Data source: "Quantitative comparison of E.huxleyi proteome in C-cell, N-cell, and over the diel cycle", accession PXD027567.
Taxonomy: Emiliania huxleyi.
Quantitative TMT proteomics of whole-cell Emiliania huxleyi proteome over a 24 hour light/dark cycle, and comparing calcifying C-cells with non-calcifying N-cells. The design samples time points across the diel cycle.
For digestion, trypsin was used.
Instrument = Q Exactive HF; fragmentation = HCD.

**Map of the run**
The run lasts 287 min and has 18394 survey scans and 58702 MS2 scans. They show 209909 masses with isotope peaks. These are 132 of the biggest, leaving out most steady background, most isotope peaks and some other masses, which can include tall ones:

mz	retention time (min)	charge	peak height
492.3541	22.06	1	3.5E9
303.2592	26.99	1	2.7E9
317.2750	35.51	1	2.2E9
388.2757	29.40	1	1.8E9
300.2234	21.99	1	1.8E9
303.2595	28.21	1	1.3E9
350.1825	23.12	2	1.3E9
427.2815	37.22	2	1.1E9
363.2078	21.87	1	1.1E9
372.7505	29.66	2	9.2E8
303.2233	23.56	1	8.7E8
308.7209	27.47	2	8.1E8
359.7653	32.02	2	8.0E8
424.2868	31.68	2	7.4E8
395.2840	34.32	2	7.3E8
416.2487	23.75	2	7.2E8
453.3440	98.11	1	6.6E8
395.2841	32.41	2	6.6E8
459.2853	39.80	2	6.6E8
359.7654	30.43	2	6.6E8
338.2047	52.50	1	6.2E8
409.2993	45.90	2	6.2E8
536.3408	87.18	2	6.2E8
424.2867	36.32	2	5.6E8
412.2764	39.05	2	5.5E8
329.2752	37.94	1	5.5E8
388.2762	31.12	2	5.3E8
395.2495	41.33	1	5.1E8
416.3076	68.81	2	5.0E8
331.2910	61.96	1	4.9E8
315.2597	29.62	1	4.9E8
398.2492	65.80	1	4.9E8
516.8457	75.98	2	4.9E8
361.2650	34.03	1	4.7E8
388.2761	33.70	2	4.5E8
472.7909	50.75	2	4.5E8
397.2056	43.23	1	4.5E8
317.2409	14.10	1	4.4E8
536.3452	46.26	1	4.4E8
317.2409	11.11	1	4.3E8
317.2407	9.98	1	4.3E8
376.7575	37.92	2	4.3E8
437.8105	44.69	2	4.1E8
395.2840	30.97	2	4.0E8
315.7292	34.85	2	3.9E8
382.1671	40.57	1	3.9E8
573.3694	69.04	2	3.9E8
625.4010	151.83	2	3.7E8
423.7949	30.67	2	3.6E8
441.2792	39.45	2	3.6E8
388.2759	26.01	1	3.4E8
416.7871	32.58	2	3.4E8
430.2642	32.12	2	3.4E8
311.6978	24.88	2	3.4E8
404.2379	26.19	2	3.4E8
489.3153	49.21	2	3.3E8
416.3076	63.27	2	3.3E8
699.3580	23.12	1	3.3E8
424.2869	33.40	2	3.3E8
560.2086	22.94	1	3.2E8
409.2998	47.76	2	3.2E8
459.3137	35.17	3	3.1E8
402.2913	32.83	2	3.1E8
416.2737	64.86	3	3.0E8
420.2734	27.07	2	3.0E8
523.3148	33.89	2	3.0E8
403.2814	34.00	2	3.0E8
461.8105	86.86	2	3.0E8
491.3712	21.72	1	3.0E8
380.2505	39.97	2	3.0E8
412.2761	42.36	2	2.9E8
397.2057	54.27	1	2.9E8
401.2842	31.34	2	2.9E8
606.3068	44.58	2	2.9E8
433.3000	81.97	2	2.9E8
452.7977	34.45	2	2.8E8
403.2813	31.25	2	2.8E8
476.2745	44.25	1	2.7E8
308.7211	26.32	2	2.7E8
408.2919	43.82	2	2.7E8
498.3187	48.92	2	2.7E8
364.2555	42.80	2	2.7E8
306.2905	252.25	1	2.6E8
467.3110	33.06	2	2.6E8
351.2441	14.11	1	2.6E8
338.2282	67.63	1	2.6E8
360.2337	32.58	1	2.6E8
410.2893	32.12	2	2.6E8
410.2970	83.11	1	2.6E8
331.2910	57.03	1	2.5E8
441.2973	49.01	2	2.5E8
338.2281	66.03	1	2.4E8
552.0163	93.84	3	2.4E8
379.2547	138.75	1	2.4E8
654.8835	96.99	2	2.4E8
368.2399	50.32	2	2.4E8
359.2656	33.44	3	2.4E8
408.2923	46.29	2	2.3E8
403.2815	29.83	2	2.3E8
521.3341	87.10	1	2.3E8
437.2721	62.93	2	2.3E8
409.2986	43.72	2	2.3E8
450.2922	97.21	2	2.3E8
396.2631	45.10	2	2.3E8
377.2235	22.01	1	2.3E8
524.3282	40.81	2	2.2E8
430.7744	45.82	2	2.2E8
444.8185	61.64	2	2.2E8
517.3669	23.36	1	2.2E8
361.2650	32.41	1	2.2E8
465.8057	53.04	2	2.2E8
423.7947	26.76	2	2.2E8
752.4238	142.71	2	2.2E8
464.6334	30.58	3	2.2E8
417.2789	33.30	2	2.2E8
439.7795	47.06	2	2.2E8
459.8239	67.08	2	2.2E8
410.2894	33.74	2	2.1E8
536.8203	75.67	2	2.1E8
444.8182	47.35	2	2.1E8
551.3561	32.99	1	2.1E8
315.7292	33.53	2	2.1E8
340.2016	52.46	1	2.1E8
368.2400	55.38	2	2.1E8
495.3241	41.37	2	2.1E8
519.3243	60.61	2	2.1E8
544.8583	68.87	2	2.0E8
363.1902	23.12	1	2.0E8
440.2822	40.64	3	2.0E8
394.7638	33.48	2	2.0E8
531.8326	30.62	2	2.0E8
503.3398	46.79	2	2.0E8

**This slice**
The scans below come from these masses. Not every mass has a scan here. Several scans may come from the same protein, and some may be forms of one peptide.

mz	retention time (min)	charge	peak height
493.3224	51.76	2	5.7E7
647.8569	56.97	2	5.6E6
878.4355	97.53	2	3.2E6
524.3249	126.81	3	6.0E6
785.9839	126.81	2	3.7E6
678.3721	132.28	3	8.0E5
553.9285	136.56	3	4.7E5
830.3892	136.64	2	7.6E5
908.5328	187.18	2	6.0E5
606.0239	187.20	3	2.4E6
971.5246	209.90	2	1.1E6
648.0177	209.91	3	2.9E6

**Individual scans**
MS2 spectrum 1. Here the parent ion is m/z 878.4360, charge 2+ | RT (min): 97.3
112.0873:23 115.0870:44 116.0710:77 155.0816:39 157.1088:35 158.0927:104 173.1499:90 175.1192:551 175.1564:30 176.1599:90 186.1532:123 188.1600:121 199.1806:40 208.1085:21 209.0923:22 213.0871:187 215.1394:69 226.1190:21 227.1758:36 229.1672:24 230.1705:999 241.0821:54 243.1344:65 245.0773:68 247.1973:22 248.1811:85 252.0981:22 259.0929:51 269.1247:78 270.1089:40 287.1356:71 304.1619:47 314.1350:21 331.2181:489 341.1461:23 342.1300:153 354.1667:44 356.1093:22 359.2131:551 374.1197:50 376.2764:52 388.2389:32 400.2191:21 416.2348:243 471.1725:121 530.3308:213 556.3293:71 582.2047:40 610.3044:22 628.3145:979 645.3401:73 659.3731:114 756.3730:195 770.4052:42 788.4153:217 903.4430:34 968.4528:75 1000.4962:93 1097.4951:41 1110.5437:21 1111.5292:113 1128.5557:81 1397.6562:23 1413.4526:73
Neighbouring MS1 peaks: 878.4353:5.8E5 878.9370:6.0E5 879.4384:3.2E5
Best match: (tmt)-EGPDQPDEELLER (almost certain)
Interpreted peaks: 175.1192 y1, 304.1619 y2, 530.3308 y4, 659.3731 y5, 788.4153 y6, 903.4430 y7, 1000.4962 y8, 1128.5557 y9, 1397.6562 y12, 359.2131 b1, 416.2348 b2, 628.3145 b4, 756.3730 b5, 968.4528 b7, 1097.4951 b8, 157.1088 y1-H2O, 158.0927 y1-NH3, 287.1356 y2-NH3, 400.2191 y3-NH3, 770.4052 y6-H2O, 1110.5437 y9-H2O, 1111.5292 y9-NH3, 610.3044 b4-H2O, 331.2181 a1, 388.2389 a2, 155.0816 internal GP, 199.1806 internal LL-CO, 213.0871 internal PD, 215.1394 internal EL-CO, 226.1190 internal QP, 227.1758 internal LL, 241.0821 internal EE-H2O, 243.1344 internal EL, 245.0773 internal DE, 259.0929 internal EE, 270.1089 internal GPD, 341.1461 internal PDQ, 342.1300 internal PDE, 356.1093 internal DEE-H2O, 374.1197 internal DEE, 471.1725 internal PDEE, 112.0873 R-NH3 immonium, 230.1705 tag ion

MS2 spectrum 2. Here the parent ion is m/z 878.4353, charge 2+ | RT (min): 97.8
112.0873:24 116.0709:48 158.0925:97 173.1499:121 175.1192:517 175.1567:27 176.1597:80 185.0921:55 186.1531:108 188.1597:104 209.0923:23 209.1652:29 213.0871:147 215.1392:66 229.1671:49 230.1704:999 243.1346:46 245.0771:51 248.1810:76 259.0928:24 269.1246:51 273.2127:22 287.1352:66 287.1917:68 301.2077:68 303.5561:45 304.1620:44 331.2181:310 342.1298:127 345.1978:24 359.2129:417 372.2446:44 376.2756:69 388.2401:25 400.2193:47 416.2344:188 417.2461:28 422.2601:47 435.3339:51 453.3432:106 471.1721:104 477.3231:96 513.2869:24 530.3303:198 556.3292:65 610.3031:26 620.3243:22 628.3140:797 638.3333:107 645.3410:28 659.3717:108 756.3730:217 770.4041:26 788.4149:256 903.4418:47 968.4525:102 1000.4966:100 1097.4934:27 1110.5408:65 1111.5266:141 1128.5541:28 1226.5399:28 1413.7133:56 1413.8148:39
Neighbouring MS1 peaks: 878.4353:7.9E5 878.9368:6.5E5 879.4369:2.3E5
The same precursor as scan 1. The peaks in common include scan 1's y1, y2, y4, y5, y6, y7, y8 and y9.
Best match: (tmt)-EGPDQPDEELLER (almost certain)
Interpreted peaks: 175.1192 y1, 304.1620 y2, 417.2461 y3, 530.3303 y4, 659.3717 y5, 788.4149 y6, 903.4418 y7, 1000.4966 y8, 1128.5541 y9, 359.2129 b1, 416.2344 b2, 513.2869 b3, 628.3140 b4, 756.3730 b5, 968.4525 b7, 1097.4934 b8, 1226.5399 b9, 158.0925 y1-NH3, 287.1352 y2-NH3, 400.2193 y3-NH3, 770.4041 y6-H2O, 1110.5408 y9-H2O, 1111.5266 y9-NH3, 610.3031 b4-H2O, 331.2181 a1, 388.2401 a2, 185.0921 internal PD-CO, 213.0871 internal PD, 215.1392 internal EL-CO, 243.1346 internal EL, 245.0771 internal DE, 259.0928 internal EE, 342.1298 internal PDE, 471.1721 internal PDEE, 112.0873 R-NH3 immonium, 230.1704 tag ion

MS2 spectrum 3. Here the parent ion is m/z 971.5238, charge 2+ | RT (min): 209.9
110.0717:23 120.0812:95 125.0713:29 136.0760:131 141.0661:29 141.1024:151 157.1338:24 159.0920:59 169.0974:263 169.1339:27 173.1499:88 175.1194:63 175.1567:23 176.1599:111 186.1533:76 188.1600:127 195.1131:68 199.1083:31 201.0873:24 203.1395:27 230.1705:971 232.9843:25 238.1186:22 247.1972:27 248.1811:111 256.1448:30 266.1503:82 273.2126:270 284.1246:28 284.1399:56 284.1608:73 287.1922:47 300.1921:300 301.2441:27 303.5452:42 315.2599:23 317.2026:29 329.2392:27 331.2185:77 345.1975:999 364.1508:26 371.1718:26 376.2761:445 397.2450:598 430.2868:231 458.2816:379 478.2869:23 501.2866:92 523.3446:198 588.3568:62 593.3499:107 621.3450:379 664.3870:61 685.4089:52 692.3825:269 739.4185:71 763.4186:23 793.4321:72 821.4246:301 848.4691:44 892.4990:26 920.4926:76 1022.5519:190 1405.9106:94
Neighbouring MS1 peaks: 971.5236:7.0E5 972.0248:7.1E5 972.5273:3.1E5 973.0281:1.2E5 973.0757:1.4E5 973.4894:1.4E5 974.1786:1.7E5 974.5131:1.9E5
Best match: (tmt)-DIYAEVPWSEFK(tmt) (almost certain)
Interpreted peaks: 376.2761 y1, 523.3446 y2, 739.4185 y4, 1022.5519 y6, 345.1975 b1, 458.2816 b2, 621.3450 b3, 692.3825 b4, 821.4246 b5, 920.4926 b6, 317.2026 a1, 430.2868 a2, 593.3499 a3, 664.3870 a4, 793.4321 a5, 892.4990 a6, 201.0873 internal AE, 256.1448 internal PW-CO, 284.1399 internal PW, 364.1508 internal YAE, 371.1718 internal PWS, 120.0812 F immonium, 136.0760 Y immonium, 159.0920 W immonium, 230.1705 tag ion

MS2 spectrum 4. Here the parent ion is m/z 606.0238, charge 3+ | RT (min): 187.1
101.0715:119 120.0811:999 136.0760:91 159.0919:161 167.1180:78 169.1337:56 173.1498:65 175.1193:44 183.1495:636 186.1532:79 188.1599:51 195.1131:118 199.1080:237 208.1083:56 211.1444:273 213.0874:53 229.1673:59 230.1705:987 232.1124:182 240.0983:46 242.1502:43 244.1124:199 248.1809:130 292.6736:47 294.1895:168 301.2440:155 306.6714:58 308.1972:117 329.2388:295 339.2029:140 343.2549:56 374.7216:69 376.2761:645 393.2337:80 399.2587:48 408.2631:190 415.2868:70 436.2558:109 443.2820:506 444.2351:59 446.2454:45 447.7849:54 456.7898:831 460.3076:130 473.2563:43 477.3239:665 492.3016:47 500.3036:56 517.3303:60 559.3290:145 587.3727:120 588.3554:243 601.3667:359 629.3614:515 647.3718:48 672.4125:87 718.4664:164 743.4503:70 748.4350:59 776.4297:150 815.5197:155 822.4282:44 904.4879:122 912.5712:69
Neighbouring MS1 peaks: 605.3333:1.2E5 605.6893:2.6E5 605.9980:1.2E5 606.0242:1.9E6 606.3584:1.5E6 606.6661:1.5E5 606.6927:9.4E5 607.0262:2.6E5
Best match: (tmt)-VNWFQPPLQTK(tmt) (almost certain)
Interpreted peaks: 376.2761 y1, 477.3239 y2, 718.4664 y4, 815.5197 y5, 408.2631 y5++, 912.5712 y6, 456.7898 y6++, 329.2388 b1, 443.2820 b2, 629.3614 b3, 776.4297 b4, 904.4879 b5, 587.3727 y3-H2O, 588.3554 y3-NH3, 294.1895 y3-H2O++, 399.2587 y5-H2O++, 447.7849 y6-H2O++, 301.2440 a1, 415.2868 a2, 601.3667 a3, 748.4350 a4, 167.1180 internal PP-CO, 183.1495 internal PL-CO, 195.1131 internal PP, 211.1444 internal PL, 242.1502 internal LQ, 308.1972 internal PPL, 339.2029 internal PLQ, 436.2558 internal QPPL, 101.0715 Q immonium, 120.0811 F immonium, 159.0919 W immonium, 230.1705 tag ion

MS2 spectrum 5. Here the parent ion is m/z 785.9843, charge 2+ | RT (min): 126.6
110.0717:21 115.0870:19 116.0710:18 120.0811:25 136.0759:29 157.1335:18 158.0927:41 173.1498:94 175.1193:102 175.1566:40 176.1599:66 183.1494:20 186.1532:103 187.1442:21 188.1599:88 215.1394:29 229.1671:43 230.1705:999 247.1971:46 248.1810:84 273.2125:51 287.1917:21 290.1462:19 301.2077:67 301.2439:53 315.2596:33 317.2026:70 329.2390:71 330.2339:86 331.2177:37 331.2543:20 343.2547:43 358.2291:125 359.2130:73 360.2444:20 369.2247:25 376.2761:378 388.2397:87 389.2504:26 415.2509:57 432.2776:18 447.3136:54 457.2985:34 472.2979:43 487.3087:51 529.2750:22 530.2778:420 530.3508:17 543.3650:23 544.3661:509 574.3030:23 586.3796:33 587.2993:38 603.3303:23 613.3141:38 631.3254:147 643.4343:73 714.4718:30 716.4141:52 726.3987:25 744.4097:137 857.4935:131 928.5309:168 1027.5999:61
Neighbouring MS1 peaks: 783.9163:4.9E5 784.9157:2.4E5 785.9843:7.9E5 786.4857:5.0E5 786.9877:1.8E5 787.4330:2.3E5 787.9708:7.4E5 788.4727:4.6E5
Best match: (tmt)-QGDTIIAVPAK(tmt) (almost certain)
Interpreted peaks: 376.2761 y1, 447.3136 y2, 544.3661 y3, 643.4343 y4, 714.4718 y5, 358.2291 b1, 415.2509 b2, 530.2778 b3, 631.3254 b4, 744.4097 b5, 857.4935 b6, 928.5309 b7, 1027.5999 b8, 613.3141 b4-H2O, 726.3987 b5-H2O, 330.2339 a1, 603.3303 a4, 716.4141 a5, 187.1442 internal TI-CO, 215.1394 internal TI, 230.1705 tag ion

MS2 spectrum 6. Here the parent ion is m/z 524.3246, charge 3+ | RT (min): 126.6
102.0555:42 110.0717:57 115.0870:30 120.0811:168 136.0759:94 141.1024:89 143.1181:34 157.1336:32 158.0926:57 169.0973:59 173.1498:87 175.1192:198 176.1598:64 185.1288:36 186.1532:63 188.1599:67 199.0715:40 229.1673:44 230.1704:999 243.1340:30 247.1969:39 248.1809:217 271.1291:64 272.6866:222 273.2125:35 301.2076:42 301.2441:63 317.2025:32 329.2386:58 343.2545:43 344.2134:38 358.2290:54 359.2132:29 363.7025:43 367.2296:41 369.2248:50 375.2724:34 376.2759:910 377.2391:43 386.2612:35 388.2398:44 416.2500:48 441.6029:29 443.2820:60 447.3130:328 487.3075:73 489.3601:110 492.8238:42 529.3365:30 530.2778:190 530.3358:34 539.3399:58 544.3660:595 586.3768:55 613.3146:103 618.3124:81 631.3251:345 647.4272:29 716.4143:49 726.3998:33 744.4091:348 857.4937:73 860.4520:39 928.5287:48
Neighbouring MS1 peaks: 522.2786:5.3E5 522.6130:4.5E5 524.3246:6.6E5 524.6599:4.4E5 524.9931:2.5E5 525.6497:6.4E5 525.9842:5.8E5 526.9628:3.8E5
The same neutral mass as scan 5, in a different charge state and at about the same time. The peaks in common include that scan's b3, b4, b5, b6, b7, y1, y2 and y3.
Best match: (tmt)-QGDTIIAVPAK(tmt) (almost certain)
Interpreted peaks: 376.2759 y1, 447.3130 y2, 544.3660 y3, 272.6866 y3++, 358.2290 b1, 530.2778 b3, 631.3251 b4, 744.4091 b5, 857.4937 b6, 928.5287 b7, 613.3146 b4-H2O, 726.3998 b5-H2O, 716.4143 a5, 141.1024 internal PA-CO, 157.1336 internal IA-CO, 169.0973 internal PA, 185.1288 internal IA, 230.1704 tag ion

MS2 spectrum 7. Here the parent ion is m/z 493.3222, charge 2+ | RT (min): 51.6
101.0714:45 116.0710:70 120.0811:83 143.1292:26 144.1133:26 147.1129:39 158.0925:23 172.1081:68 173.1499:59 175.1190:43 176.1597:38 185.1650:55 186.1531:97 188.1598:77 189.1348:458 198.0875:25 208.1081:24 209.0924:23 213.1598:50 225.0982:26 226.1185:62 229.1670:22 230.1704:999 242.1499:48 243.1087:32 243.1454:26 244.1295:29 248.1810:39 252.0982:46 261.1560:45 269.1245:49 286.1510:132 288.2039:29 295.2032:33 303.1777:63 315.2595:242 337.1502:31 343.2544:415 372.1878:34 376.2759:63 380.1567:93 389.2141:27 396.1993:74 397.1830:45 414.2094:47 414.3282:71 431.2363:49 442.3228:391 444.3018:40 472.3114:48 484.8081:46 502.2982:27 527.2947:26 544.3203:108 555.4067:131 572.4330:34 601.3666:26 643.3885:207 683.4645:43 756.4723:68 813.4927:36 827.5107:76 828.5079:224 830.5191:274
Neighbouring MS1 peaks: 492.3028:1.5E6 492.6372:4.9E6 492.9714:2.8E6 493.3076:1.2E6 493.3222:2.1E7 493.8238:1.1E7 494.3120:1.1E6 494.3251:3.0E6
Best match: (tmt)-LVIAGQR (about even)
Interpreted peaks: 175.1190 y1, 303.1777 y2, 431.2363 y4, 544.3203 y5, 643.3885 y6, 343.2544 b1, 442.3228 b2, 555.4067 b3, 683.4645 b5, 158.0925 y1-NH3, 286.1510 y2-NH3, 414.2094 y4-NH3, 527.2947 y5-NH3, 315.2595 a1, 414.3282 a2, 484.8081 parent-NH3++, 242.1499 internal IAG, 101.0714 Q immonium, 230.1704 tag ion

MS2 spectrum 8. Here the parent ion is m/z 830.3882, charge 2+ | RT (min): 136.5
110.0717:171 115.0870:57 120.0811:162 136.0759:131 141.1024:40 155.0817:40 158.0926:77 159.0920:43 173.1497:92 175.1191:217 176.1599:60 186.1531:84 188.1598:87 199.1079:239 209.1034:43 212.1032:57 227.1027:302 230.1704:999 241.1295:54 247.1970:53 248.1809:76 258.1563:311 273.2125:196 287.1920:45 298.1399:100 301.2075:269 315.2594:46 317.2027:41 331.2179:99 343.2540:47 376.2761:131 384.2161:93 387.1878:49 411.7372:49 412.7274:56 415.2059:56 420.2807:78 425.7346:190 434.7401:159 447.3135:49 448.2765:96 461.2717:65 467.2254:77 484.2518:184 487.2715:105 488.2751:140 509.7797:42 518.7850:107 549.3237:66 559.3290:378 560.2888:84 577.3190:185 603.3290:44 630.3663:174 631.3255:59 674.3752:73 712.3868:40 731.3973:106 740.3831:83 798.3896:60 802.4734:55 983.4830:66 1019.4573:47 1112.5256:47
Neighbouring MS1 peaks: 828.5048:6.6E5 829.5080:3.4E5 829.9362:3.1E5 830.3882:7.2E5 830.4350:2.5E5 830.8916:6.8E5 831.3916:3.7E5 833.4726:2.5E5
Best match: (tmt)-AFEYWGEPEM(ox)R (highly likely)
Interpreted peaks: 175.1191 y1, 301.2075 b1, 448.2765 b2, 577.3190 b3, 740.3831 b4, 983.4830 b6, 1112.5256 b7, 158.0926 y1-NH3, 258.1563 y2-CH4SO, 484.2518 y4-CH4SO, 1019.4573 y8-CH4SO, 273.2125 a1, 420.2807 a2, 549.3237 a3, 712.3868 a4, 798.3896 parent-CH4SO++, 120.0811 F immonium, 136.0759 Y immonium, 159.0920 W immonium, 230.1704 tag ion

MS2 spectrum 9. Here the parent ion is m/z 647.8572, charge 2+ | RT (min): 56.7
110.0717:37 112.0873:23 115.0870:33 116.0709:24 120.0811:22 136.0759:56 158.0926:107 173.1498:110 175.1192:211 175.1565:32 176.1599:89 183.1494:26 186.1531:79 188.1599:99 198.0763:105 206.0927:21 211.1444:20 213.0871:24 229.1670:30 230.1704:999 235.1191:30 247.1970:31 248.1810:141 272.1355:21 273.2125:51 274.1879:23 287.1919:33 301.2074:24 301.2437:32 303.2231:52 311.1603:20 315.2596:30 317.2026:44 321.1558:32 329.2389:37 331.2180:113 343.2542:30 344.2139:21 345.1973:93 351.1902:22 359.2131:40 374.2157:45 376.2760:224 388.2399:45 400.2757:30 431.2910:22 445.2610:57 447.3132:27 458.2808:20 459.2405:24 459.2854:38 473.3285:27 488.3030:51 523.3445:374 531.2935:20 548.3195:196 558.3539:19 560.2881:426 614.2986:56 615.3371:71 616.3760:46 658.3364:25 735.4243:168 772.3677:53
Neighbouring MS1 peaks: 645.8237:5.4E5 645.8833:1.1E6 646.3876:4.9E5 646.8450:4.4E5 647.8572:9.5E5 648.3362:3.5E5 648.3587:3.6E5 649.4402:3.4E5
Best match: (tmt)-TGGDPDFK(tmt) (more likely than not)
Interpreted peaks: 376.2760 y1, 523.3445 y2, 735.4243 y4, 331.2180 b1, 388.2399 b2, 445.2610 b3, 560.2881 b4, 772.3677 b6, 359.2131 y4-H2O++, 303.2231 a1, 120.0811 F immonium, 230.1704 tag ion

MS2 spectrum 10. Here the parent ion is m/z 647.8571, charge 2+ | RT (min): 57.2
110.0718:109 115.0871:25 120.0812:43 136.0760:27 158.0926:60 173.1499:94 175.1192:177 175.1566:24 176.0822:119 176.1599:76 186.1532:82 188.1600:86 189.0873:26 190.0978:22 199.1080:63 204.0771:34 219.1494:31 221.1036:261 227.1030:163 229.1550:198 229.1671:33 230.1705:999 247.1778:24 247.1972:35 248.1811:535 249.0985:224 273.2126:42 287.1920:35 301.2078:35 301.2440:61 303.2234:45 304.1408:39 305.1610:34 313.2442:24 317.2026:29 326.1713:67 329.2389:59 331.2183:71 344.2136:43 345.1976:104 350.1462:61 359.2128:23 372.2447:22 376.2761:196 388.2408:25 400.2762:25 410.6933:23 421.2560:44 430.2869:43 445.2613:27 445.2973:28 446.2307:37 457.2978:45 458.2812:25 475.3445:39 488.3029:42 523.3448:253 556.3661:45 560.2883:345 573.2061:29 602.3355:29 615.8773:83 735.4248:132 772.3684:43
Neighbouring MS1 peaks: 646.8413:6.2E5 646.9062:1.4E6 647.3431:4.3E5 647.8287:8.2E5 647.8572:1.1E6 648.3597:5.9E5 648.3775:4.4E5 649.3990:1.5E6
Best match: (tmt)-TGGDPDFK(tmt) (more likely than not)
Interpreted peaks: 376.2761 y1, 523.3448 y2, 735.4248 y4, 331.2183 b1, 388.2408 b2, 445.2613 b3, 560.2883 b4, 772.3684 b6, 359.2128 y4-H2O++, 303.2234 a1, 120.0812 F immonium, 230.1705 tag ion

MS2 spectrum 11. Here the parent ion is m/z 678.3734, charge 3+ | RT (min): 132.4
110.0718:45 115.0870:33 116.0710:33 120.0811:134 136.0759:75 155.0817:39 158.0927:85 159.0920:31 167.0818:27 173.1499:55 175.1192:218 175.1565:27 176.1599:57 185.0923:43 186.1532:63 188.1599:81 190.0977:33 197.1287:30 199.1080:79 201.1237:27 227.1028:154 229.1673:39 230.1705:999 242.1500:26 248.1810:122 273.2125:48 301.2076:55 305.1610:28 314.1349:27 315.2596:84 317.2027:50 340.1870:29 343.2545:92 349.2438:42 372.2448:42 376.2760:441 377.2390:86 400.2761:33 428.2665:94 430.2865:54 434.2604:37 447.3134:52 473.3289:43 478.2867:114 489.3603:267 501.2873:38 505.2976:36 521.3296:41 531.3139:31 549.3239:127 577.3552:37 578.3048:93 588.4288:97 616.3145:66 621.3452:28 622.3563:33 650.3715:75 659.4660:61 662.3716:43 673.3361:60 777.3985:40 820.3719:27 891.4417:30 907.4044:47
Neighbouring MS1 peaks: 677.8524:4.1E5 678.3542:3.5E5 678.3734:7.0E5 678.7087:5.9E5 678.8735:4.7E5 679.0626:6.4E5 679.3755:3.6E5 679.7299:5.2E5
Best match: (tmt)-AAEDGM(ox)SPEIQAVIK(tmt) (almost certain)
Interpreted peaks: 376.2760 y1, 489.3603 y2, 588.4288 y3, 659.4660 y4, 578.3048 y14+++, 301.2076 b1, 372.2448 b2, 501.2873 b3, 616.3145 b4, 673.3361 b5, 820.3719 b6, 907.4044 b7, 273.2125 a1, 314.1349 internal SPE, 340.1870 internal PEI, 230.1705 tag ion

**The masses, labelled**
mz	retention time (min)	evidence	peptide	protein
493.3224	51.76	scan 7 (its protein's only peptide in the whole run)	(tmt)-LVIAGQR (uncertain)	Fatty acid desaturase domain-containing protein (A0A7S3X6X6), if the peptide is right (rests on one peptide)
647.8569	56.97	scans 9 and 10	(tmt)-TGGDPDFK(tmt) (uncertain)	Sulfotransferase domain-containing protein (R1D1G0), if the peptide is right
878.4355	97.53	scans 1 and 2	(tmt)-EGPDQPDEELLER	Sulfotransferase domain-containing protein (R1D1G0)
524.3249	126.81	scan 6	(tmt)-QGDTIIAVPAK(tmt)	Sulfotransferase domain-containing protein (R1D1G0)
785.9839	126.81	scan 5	(tmt)-QGDTIIAVPAK(tmt)	Sulfotransferase domain-containing protein (R1D1G0)
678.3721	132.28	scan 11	(tmt)-AAEDGM(ox)SPEIQAVIK(tmt)	Sulfotransferase domain-containing protein (R1D1G0)
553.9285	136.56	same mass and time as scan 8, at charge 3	(tmt)-AFEYWGEPEM(ox)R	Sulfotransferase domain-containing protein (R1D1G0)
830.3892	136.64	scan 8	(tmt)-AFEYWGEPEM(ox)R	Sulfotransferase domain-containing protein (R1D1G0)
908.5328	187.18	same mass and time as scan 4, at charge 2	(tmt)-VNWFQPPLQTK(tmt)	Sulfotransferase domain-containing protein (R1D1G0)
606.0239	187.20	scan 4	(tmt)-VNWFQPPLQTK(tmt)	Sulfotransferase domain-containing protein (R1D1G0)
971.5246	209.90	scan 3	(tmt)-DIYAEVPWSEFK(tmt)	Sulfotransferase domain-containing protein (R1D1G0)
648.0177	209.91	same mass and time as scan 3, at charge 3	(tmt)-DIYAEVPWSEFK(tmt)	Sulfotransferase domain-containing protein (R1D1G0)

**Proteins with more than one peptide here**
- Scans 1, 2, 3, 4, 5, 6, 8 and 11: 6 peptides of Sulfotransferase domain-containing protein (EMIHUDRAFT_446353, R1D1G0). These scans cover residues 2-12, 17-27, 50-74, 139-149 and 279-293 of its 317 residues. Scans 9 and 10 may belong here too.